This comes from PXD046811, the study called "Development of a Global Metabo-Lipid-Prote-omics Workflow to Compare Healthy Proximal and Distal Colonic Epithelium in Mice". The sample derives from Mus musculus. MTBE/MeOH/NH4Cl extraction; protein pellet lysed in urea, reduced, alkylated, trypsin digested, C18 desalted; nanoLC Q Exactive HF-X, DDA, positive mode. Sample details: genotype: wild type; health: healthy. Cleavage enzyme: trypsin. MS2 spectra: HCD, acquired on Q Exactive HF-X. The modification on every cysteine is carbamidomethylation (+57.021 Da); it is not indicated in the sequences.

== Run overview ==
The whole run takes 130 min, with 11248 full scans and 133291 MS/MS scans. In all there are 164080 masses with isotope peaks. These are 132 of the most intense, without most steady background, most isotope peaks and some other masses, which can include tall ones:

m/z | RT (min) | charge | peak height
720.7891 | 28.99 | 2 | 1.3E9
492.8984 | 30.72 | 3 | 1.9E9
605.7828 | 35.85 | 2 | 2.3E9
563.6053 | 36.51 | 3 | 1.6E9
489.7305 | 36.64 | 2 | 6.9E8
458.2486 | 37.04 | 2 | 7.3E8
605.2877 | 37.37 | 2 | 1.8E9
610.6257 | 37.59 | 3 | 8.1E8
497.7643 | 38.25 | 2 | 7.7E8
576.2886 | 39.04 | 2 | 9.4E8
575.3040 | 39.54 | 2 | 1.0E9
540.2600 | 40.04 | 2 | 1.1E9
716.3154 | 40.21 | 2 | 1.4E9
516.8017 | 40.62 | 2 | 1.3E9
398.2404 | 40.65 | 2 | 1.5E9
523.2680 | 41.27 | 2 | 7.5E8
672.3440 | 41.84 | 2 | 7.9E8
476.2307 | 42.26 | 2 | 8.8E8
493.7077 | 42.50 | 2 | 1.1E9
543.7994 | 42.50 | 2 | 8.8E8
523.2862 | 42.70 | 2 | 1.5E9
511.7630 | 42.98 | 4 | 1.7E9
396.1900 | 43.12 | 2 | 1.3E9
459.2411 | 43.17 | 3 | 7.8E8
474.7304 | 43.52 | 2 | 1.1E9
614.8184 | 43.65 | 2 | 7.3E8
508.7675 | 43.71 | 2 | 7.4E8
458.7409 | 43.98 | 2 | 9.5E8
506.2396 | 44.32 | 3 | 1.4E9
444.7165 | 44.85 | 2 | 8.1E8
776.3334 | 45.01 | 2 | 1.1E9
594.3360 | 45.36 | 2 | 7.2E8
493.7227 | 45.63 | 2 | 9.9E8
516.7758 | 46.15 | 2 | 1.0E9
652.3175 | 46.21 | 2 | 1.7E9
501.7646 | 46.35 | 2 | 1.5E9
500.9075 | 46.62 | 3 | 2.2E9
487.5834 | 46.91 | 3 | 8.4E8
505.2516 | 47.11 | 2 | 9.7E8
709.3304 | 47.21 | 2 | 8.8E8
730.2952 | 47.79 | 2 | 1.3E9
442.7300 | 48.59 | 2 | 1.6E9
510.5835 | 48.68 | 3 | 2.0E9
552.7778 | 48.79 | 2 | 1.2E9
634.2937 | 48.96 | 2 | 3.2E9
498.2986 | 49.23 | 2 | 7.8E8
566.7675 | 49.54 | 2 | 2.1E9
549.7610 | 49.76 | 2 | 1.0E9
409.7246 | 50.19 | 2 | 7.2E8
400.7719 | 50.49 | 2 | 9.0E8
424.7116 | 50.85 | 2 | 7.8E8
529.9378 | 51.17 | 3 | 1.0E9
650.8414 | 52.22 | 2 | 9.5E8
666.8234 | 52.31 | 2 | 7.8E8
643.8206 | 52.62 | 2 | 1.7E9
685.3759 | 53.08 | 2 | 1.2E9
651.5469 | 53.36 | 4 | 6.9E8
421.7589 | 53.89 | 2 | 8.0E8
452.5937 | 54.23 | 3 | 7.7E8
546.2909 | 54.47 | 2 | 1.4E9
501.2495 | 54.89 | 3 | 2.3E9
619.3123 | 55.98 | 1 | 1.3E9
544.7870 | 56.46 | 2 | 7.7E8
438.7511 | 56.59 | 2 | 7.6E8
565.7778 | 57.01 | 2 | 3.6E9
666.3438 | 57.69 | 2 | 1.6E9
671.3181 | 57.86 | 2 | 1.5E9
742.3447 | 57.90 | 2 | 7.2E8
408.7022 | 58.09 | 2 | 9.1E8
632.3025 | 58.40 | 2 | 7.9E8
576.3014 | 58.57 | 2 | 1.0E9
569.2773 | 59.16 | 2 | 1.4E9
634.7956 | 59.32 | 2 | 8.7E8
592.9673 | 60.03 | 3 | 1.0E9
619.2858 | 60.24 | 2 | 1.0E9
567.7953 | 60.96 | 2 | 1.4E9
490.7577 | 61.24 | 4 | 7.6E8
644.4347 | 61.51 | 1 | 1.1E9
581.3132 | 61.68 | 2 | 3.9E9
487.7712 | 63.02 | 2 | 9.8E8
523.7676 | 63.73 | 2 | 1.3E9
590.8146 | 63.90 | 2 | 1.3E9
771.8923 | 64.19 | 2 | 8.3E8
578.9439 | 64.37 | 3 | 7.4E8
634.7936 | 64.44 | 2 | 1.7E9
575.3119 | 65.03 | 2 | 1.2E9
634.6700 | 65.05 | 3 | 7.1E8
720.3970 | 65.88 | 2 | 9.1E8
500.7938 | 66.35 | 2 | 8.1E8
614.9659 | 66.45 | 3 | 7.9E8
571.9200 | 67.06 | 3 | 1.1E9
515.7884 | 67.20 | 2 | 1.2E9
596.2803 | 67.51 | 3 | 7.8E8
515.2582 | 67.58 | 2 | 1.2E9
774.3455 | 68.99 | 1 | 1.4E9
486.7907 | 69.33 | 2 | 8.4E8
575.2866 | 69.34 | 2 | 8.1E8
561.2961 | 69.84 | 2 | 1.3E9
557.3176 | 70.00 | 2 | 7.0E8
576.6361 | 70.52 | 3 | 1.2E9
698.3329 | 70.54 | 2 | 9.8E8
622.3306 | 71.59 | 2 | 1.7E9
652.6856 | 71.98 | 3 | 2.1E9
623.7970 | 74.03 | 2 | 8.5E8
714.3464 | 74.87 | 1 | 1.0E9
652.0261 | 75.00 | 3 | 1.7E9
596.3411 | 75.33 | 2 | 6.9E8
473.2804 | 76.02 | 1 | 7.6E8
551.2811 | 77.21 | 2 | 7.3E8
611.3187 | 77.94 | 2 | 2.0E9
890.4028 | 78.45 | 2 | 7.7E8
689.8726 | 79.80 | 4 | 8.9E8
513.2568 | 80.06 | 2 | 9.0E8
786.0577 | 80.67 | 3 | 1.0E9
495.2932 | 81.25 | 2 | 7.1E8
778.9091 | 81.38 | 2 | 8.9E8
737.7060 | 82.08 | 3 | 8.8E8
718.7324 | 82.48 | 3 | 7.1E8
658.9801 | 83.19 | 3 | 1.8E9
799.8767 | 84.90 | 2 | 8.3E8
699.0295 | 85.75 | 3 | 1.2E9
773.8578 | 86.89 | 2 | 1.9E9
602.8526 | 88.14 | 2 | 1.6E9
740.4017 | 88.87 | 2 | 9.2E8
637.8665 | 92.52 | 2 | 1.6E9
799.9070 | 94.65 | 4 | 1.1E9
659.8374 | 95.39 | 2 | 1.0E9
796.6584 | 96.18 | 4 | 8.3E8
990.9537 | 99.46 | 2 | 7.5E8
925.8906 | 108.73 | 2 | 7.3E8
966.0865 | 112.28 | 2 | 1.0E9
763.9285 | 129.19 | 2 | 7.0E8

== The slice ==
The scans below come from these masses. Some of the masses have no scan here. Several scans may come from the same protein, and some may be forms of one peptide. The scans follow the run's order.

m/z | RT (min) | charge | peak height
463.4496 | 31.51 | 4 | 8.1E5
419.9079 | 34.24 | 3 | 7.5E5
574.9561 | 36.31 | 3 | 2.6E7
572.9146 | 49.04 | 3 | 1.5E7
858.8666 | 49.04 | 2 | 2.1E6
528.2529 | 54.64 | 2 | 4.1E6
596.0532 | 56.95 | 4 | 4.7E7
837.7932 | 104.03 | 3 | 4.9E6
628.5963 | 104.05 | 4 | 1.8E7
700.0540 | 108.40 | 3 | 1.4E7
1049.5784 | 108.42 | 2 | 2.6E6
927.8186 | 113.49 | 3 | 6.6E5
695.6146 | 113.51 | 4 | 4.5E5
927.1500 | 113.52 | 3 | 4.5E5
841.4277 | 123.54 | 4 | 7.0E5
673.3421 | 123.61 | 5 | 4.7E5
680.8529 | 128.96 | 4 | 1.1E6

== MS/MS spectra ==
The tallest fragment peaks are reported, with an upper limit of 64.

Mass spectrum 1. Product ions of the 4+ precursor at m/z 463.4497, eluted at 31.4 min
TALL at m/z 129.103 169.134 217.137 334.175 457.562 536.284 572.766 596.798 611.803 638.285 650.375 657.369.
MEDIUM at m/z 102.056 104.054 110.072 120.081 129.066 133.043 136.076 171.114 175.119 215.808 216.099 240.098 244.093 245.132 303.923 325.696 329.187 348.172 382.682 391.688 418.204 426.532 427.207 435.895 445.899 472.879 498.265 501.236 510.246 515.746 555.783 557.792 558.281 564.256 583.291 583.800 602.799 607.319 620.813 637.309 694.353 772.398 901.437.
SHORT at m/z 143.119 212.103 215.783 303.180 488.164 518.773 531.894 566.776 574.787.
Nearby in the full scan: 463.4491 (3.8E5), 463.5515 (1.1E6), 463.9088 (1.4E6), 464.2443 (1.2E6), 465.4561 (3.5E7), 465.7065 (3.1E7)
Best hit: CEECGKGFTSASSFQR (tentative, 55%)
Protein: Zinc finger protein 111 (Zfp111, Q9R164), if the peptide is right
Peak labels:
m/z 120.081: immonium F
m/z 175.119: y(1)
m/z 391.688: y(7)^2
m/z 348.172: y(6)^2
m/z 133.043: a(1)
m/z 564.256: y(15)^3
m/z 382.682: y(7)-H2O^2
m/z 102.056: immonium E
m/z 515.746: y(9)^2
m/z 303.180: y(2)

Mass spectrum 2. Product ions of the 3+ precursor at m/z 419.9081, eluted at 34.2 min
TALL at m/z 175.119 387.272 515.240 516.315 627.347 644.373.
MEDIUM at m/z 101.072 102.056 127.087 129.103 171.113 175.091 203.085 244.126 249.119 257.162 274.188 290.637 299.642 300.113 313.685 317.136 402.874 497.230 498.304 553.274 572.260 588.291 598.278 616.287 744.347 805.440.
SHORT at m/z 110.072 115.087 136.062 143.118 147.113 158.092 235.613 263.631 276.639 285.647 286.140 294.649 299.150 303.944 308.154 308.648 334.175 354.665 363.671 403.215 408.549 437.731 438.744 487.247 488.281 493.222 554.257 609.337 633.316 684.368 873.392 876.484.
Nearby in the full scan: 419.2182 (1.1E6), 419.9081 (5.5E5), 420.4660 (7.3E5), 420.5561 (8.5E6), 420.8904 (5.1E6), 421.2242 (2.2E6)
Best hit: AAIKHALSAGYR (fair, 70%) or KDQQIEQLVR as its M+1 isotope (speculative, 15%)
The fragments do not clearly separate these candidates.
Protein: Aldo-keto reductase family 1 member A1 (Akr1a1, Q9JII6), if the peptide is right
Peak labels for the leading candidate:
m/z 175.119: y(1)
m/z 553.274: y(5)
m/z 115.087: a(2)
m/z 110.072: immonium H
m/z 158.092: y(1)-NH3
m/z 437.731: y(8)^2

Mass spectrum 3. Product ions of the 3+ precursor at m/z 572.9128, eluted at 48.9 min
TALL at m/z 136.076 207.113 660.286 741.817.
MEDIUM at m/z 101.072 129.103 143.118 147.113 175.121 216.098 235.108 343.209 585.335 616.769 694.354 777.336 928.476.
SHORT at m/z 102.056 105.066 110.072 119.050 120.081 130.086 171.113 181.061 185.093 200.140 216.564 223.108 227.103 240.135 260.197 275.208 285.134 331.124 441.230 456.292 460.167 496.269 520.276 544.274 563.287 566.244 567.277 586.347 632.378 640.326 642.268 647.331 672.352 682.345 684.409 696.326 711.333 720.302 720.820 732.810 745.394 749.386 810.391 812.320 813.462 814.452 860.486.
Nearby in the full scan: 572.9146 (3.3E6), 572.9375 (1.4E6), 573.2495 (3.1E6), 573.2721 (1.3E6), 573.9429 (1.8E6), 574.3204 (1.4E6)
Best hit: YAYSTYRPCCYGR (firm, 99%)
Protein: Keratin associated protein 22-2 (Krtap22-2, J3QNX6) (or a close relative), a common contaminant
Peak labels:
m/z 136.076: immonium Y
m/z 741.817: y(11)^2
m/z 207.113: a(2)
m/z 660.286: y(10)^2
m/z 777.336: y(12)^2
m/z 235.108: b(2)
m/z 616.769: y(9)^2
m/z 175.121: y(1)
m/z 812.320: y(6)
m/z 566.244: y(8)^2
m/z 732.810: y(11)-H2O^2

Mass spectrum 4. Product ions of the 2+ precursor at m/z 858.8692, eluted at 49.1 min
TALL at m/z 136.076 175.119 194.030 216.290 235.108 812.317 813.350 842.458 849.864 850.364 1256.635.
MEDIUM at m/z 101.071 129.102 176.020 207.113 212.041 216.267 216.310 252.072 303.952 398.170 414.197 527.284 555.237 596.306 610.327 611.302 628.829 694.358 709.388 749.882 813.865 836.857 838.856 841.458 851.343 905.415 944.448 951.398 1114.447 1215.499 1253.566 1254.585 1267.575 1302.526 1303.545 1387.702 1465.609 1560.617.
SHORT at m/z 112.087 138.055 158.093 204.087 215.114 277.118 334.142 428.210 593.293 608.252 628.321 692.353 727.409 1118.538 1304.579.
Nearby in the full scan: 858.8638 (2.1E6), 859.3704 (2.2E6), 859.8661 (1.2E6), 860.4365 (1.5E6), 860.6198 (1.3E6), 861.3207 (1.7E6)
Same neutral mass as scan 3, in a different charge state and at about the same time. Recurring here: scan 3's b(2), y(1) and y(6).
Best hit: YAYSTYRPCCYGR (good, 90%)
Protein: Keratin associated protein 22-2 (Krtap22-2, J3QNX6) (or a close relative), a common contaminant
Peak labels:
m/z 136.076: immonium Y
m/z 812.317: y(6)
m/z 850.364: parent-NH3^2
m/z 849.864: parent-H2O^2
m/z 235.108: b(2)
m/z 175.119: y(1)
m/z 905.415: b(7)
m/z 207.113: a(2)
m/z 1302.526: y(10)-NH3
m/z 1114.447: y(8)-NH3
m/z 951.398: y(7)-NH3
m/z 1215.499: y(9)-NH3
m/z 1465.609: y(11)-NH3
m/z 398.170: b(3)
m/z 555.237: y(4)
m/z 112.087: immonium R-NH3
m/z 158.093: y(1)-NH3
m/z 215.114: y(2)-NH3
m/z 608.252: y(9)-NH3^2

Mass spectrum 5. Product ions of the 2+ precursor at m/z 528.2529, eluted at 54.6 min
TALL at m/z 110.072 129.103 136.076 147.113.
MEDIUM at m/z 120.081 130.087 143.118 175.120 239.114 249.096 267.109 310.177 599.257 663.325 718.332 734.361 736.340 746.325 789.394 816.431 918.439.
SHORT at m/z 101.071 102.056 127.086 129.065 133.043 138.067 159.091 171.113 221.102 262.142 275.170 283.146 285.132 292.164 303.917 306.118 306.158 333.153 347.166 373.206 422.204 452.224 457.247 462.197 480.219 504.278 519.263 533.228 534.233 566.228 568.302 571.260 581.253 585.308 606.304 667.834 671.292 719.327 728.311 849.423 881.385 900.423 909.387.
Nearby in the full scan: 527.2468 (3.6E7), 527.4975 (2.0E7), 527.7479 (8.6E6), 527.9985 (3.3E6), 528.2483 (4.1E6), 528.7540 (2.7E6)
Best hit: HEGFGAFYK (firm, 99%)
Protein: Mitochondrial adenyl nucleotide antiporter SLC25A24 (Slc25a24, Q8BMD8)
Peak labels:
m/z 110.072: immonium H
m/z 129.103: y(1)-H2O
m/z 136.076: immonium Y
m/z 147.113: y(1)
m/z 267.109: b(2)
m/z 120.081: immonium F
m/z 310.177: y(2)
m/z 746.325: b(7)
m/z 130.087: y(1)-NH3
m/z 789.394: y(7)
m/z 599.257: b(6)
m/z 239.114: a(2)
m/z 918.439: y(8)
m/z 718.332: a(7)
m/z 249.096: b(2)-H2O
m/z 457.247: y(3)
m/z 909.387: b(8)
m/z 101.071: int(GA-CO)
m/z 585.308: y(5)
m/z 900.423: y(8)-H2O
m/z 571.260: a(6)
m/z 102.056: immonium E
m/z 333.153: int(GFGA)
m/z 728.311: b(7)-H2O
m/z 292.164: y(2)-H2O
m/z 306.118: b(3)-H2O
m/z 581.253: b(6)-H2O
m/z 129.065: int(GA)
Likely co-fragmented peptide: AHNQDLGLAGSCLAR (3+, m/z 528.27): y(1) 175.120, y(5) 606.304, y(6) 663.325, y(7) 734.361, b(7) 736.340, b(8) 849.423

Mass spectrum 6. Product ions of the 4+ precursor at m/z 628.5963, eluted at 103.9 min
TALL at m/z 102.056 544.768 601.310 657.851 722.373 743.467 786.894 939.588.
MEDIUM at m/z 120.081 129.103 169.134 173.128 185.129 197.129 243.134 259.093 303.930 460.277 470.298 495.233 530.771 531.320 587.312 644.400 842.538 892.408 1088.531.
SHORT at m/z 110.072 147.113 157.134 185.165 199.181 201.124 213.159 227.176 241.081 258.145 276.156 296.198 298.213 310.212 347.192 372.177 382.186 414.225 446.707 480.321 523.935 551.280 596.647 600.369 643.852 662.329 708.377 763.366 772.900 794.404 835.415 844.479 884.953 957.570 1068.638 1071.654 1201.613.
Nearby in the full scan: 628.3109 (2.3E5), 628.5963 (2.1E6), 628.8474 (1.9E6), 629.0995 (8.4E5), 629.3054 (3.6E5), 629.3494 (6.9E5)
Best hit: AWRHPDEPVLLEEPVVLALAEK (firm, 99%)
Protein: Aldo-keto reductase family 1 member A1 (Akr1a1, Q9JII6)
Peak labels:
m/z 601.310: b(10)^2
m/z 544.768: b(9)^2
m/z 743.467: y(7)
m/z 722.373: b(12)^2
m/z 657.851: b(11)^2
m/z 786.894: b(13)^2
m/z 102.056: immonium E
m/z 939.588: y(9)
m/z 470.298: y(9)^2
m/z 644.400: y(6)
m/z 169.134: int(PV-CO)
m/z 495.233: b(8)^2
m/z 197.129: int(PV)
m/z 842.538: y(8)
m/z 129.103: y(1)-H2O
m/z 259.093: int(EE)
m/z 185.129: int(LA)
m/z 243.134: int(LE)
m/z 892.408: b(7)
m/z 1088.531: b(9)
m/z 460.277: y(4)
m/z 347.192: y(3)
m/z 1201.613: b(10)
m/z 296.198: int(PVV)
m/z 446.707: b(7)^2
m/z 147.113: y(1)
m/z 185.165: int(VL-CO)
m/z 298.213: int(LAL)
m/z 241.081: int(EE-H2O)
m/z 372.177: int(LEE)
m/z 227.176: int(LL)
m/z 763.366: b(6)
m/z 884.953: b(15)^2
m/z 157.134: int(LA-CO)
m/z 551.280: b(4)
m/z 835.415: b(14)^2
m/z 199.181: int(LL-CO)
m/z 480.321: int(PVVLA)
m/z 1068.638: y(10)
m/z 310.212: int(PVL)
m/z 276.156: y(2)
m/z 110.072: immonium H
m/z 213.159: int(VL)
m/z 414.225: b(3)
m/z 382.186: b(6)^2
m/z 258.145: y(2)-H2O

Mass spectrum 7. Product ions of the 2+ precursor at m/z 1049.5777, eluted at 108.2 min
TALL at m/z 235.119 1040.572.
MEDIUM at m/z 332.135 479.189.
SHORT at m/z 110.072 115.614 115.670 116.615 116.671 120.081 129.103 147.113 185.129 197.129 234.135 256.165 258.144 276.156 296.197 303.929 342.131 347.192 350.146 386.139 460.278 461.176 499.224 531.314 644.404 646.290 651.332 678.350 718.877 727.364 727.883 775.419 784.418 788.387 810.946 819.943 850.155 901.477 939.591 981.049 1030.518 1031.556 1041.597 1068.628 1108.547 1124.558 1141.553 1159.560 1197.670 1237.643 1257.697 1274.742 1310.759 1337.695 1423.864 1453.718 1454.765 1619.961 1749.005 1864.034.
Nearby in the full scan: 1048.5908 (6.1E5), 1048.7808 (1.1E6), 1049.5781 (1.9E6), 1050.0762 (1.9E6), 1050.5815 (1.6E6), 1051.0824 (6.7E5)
Against scan 6, this peptide measures about 413.22 Da lighter. Recurring here: that scan's y(1), y(2), y(3), y(4), y(6), y(9) and y(10). Moved by the same mass, divided by the ion's charge: that scan's b(6) to 350.146 (b(3) here), b(7) to 479.189 (b(4) here), b(10) to 788.387 (b(7) here), b(15)^2 to 678.350 (b(12)^2 here).
Best hit: HPDEPVLLEEPVVLALAEK (firm, 99%)
Protein: Aldo-keto reductase family 1 member A1 (Akr1a1, Q9JII6)
Peak labels:
m/z 1040.572: parent-H2O^2
m/z 235.119: b(2)
m/z 332.135: b(3)-H2O
m/z 479.189: b(4)
m/z 939.591: y(9)
m/z 347.192: y(3)
m/z 981.049: y(18)^2
m/z 1619.961: y(15)
m/z 727.883: b(13)^2
m/z 784.418: b(14)^2
m/z 1197.670: y(11)
m/z 1159.560: b(10)
m/z 460.278: y(4)
m/z 110.072: immonium H
m/z 718.877: b(13)-H2O^2
m/z 1310.759: y(12)
m/z 819.943: b(15)^2
m/z 147.113: y(1)
m/z 644.404: y(6)
m/z 531.314: y(5)
m/z 461.176: b(4)-H2O
m/z 185.129: int(LA)
m/z 276.156: y(2)
m/z 1030.518: b(9)
m/z 129.103: y(1)-H2O
m/z 256.165: int(ALA)
m/z 788.387: b(7)
m/z 901.477: b(8)
m/z 342.131: int(PDE)
m/z 810.946: b(15)-H2O^2
m/z 1068.628: y(10)
m/z 678.350: b(12)^2
m/z 350.146: b(3)
m/z 775.419: b(14)-H2O^2
m/z 1337.695: b(12)-H2O
m/z 651.332: int(PDEPVL)
m/z 1864.034: y(17)
m/z 1454.765: b(13)
m/z 258.144: y(2)-H2O
m/z 1141.553: b(10)-H2O
m/z 1749.005: y(16)
m/z 296.197: int(PVV)
m/z 197.129: int(PV)

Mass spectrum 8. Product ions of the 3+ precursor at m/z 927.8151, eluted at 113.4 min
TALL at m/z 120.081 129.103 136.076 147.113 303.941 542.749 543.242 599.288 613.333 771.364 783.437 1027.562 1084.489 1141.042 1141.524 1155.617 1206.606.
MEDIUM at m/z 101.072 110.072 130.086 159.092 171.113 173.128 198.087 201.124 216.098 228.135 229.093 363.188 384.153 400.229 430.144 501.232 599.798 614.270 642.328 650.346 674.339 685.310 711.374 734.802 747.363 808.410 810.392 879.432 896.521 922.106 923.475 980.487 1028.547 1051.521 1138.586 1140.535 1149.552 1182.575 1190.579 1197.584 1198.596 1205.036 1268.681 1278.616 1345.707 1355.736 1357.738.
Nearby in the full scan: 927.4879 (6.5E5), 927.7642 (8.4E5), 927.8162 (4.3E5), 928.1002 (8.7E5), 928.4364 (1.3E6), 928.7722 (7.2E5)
Best hit: NNDGKIEPSEIVQSLQMLGLHISEK as its M+2 isotope (good, 90%) or NNDGKIEPSEIVQ[+0.9840]SLQMLGLHISEK as its M+1 isotope (speculative, 10%)
The extra dalton could be deamidation or an isotope peak.
Protein: Mitochondrial adenyl nucleotide antiporter SLC25A24 (Slc25a24, Q8BMD8)
Peak labels for the leading candidate:
m/z 129.103: y(1)-H2O
m/z 783.437: y(7)
m/z 147.113: y(1)
m/z 1084.489: b(10)
m/z 1027.562: y(9)
m/z 1155.617: y(10)
m/z 613.333: y(5)
m/z 542.749: b(10)^2
m/z 771.364: b(7)
m/z 599.288: b(11)^2
m/z 130.086: y(1)-NH3
m/z 101.072: immonium Q
m/z 896.521: y(8)
m/z 229.093: b(2)
m/z 363.188: y(3)
m/z 1138.586: y(10)-NH3
m/z 747.363: b(14)-H2O^2
m/z 1355.736: y(12)
m/z 1198.596: b(11) 13C
m/z 1197.584: b(11)
m/z 110.072: immonium H

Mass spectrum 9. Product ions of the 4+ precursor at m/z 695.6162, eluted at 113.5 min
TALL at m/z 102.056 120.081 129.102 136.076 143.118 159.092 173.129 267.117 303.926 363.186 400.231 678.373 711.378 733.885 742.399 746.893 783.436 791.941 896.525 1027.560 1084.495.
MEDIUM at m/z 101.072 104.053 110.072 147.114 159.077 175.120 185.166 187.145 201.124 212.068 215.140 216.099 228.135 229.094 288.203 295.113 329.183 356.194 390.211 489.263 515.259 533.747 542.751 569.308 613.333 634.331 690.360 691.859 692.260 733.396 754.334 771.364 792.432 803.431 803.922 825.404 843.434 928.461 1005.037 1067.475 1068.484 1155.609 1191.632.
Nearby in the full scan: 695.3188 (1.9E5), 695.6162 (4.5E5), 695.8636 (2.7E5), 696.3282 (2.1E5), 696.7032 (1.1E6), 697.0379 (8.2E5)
Best hit: NNDGKIEPSEIVQSLQMLGLHISEK (firm, 99%)
Protein: Mitochondrial adenyl nucleotide antiporter SLC25A24 (Slc25a24, Q8BMD8)
Peak labels:
m/z 733.885: y(13)-NH3^2
m/z 783.436: y(7)
m/z 129.102: y(1)-H2O
m/z 742.399: y(13)^2
m/z 1084.495: b(10)
m/z 678.373: y(12)^2
m/z 791.941: y(14)^2
m/z 1027.560: y(9)
m/z 102.056: immonium E
m/z 363.186: y(3)
m/z 896.525: y(8)
m/z 173.129: int(SL-CO)
m/z 104.053: immonium M
m/z 771.364: b(7)
m/z 733.396: y(13)-H2O^2
m/z 542.751: b(10)^2
m/z 229.094: b(2)
m/z 101.072: immonium Q
m/z 147.114: y(1)
m/z 110.072: immonium H
m/z 201.124: int(SL)
m/z 228.135: int(VQ)
m/z 613.333: y(5)
m/z 1155.609: y(10)
m/z 754.334: b(7)-NH3
m/z 1067.475: b(10)-NH3
m/z 212.068: b(2)-NH3
m/z 569.308: y(10)-H2O^2
m/z 1005.037: y(18)^2
m/z 533.747: b(10)-H2O^2
m/z 803.922: b(15)-H2O^2
m/z 216.099: int(QS)
m/z 329.183: int(QSL)

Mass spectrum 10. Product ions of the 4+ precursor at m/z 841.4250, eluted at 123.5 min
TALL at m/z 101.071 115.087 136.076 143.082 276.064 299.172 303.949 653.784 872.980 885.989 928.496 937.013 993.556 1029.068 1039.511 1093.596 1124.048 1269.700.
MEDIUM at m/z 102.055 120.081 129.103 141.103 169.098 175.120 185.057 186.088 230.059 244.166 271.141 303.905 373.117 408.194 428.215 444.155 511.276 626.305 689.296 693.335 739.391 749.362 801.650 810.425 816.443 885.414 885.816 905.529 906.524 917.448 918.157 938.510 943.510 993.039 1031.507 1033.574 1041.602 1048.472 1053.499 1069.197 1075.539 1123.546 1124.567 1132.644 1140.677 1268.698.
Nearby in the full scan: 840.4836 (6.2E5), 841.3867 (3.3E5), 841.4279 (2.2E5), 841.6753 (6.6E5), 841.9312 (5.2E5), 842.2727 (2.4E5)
Best hit: AAQEDKAGNYEEALQLYQHAVQYFLHVVK (good, 90%)
Protein: Vacuolar protein sorting-associated protein 4B (Vps4b, P46467)
Peak labels:
m/z 993.556: y(16)^2
m/z 136.076: immonium Y
m/z 299.172: int(AVQ)
m/z 1093.596: y(18)^2
m/z 872.980: y(14)^2
m/z 101.071: immonium Q
m/z 937.013: y(15)^2
m/z 928.496: y(15)-NH3^2
m/z 653.784: b(12)^2
m/z 115.087: a(2)
m/z 143.082: b(2)
m/z 1029.068: y(17)^2
m/z 120.081: immonium F
m/z 816.443: y(13)^2
m/z 1033.574: y(8)
m/z 885.414: b(9)
m/z 689.296: b(13)^2
m/z 129.103: y(1)-H2O
m/z 271.141: b(3)
m/z 1048.472: b(10)
m/z 1132.644: y(9)
m/z 905.529: y(7)
m/z 102.055: immonium E
Likely co-fragmented peptide: CDPAPFYLFDEIDQALDAQHR (3+, m/z 841.05): y(1) 175.120, b(2) 276.064, b(3) 373.117, b(4) 444.155, y(4) 511.276, y(5) 626.305, y(6) 739.391, y(7) 810.425

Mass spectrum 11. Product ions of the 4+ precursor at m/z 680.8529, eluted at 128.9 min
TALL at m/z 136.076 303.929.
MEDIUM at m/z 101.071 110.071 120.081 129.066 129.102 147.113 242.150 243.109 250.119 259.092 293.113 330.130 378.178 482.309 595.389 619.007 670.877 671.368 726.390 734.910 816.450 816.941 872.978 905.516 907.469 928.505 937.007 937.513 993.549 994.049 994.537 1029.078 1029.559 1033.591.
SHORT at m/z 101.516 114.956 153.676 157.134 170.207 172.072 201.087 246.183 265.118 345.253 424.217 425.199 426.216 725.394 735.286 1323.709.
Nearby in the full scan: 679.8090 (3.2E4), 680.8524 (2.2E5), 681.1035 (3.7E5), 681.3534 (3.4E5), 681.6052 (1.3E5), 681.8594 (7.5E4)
Relative to scan 10, the neutral mass is about 642.29 Da lighter. Shared peaks include scan 10's y(7), y(8), y(13)^2, y(14)^2, y(15)^2, y(16)^2 and y(17)^2.
Best hit: AGNYEEALQLYQHAVQYFLHVVK (firm, 99%)
Protein: Vacuolar protein sorting-associated protein 4B (Vps4b, P46467)
Peak labels:
m/z 136.076: immonium Y
m/z 872.978: y(14)^2
m/z 816.450: y(13)^2
m/z 243.109: b(3)
m/z 937.513: y(15)^2 13C
m/z 928.505: y(15)-NH3^2
m/z 937.007: y(15)^2
m/z 101.071: a(2)
m/z 670.877: y(11)^2
m/z 129.066: b(2)
m/z 129.102: y(1)-H2O
m/z 482.309: y(4)
m/z 120.081: immonium F
m/z 242.150: int(LQ)
m/z 734.910: y(12)^2
m/z 1029.078: y(17)^2
m/z 1033.591: y(8)
m/z 994.049: y(16)^2 13C
m/z 259.092: int(EE)
m/z 110.071: immonium H
m/z 595.389: y(5)
m/z 293.113: int(YE)
m/z 147.113: y(1)
m/z 330.130: int(EEA)
m/z 726.390: y(12)-NH3^2
m/z 993.549: y(16)^2
m/z 905.516: y(7)
m/z 907.469: parent^3
m/z 735.286: b(7)
m/z 345.253: y(3)
m/z 1323.709: y(11)-NH3
m/z 265.118: int(YE-CO)
m/z 201.087: int(EA)
m/z 246.183: y(2)
m/z 172.072: int(GN)

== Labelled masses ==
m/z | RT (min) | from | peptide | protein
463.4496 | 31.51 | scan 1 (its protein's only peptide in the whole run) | CEECGKGFTSASSFQR (uncertain) | Zfp111, if the peptide is right (rests on one peptide)
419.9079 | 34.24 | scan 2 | AAIKHALSAGYR (uncertain) | Akr1a1, if the peptide is right
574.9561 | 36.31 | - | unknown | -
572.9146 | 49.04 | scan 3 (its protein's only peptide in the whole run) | YAYSTYRPCCYGR | Krtap22-2 (or a close relative), a contaminant (rests on one peptide)
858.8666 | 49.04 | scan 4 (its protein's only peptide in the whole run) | YAYSTYRPCCYGR | Krtap22-2 (or a close relative), a contaminant (rests on one peptide)
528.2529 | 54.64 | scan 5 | HEGFGAFYK | Slc25a24
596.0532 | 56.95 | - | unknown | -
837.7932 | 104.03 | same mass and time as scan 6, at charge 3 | AWRHPDEPVLLEEPVVLALAEK | Akr1a1
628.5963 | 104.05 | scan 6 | AWRHPDEPVLLEEPVVLALAEK | Akr1a1
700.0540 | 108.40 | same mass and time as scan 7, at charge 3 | HPDEPVLLEEPVVLALAEK | Akr1a1
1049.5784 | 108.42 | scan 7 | HPDEPVLLEEPVVLALAEK | Akr1a1
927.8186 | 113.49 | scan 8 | NNDGKIEPSEIVQSLQMLGLHISEK as its M+2 isotope | Slc25a24
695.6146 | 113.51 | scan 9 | NNDGKIEPSEIVQSLQMLGLHISEK | Slc25a24
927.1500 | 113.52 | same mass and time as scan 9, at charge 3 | NNDGKIEPSEIVQSLQMLGLHISEK | Slc25a24
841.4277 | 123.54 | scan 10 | AAQEDKAGNYEEALQLYQHAVQYFLHVVK | Vps4b
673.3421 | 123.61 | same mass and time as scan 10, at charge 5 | AAQEDKAGNYEEALQLYQHAVQYFLHVVK | Vps4b
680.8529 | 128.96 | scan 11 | AGNYEEALQLYQHAVQYFLHVVK | Vps4b

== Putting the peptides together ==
- Scans 5, 8 and 9: 2 peptides of Mitochondrial adenyl nucleotide antiporter SLC25A24 (Slc25a24, Q8BMD8). These scans cover residues 101-125 and 335-343 of its 475 residues.
- Scans 6 and 7: 2 peptides of Aldo-keto reductase family 1 member A1 (Akr1a1, Q9JII6). These scans cover residues 219-240 of its 325 residues. Scan 2 may belong here too.
- Scans 10 and 11: 2 peptides of Vacuolar protein sorting-associated protein 4B (Vps4b, P46467). These scans cover residues 18-46 of its 444 residues.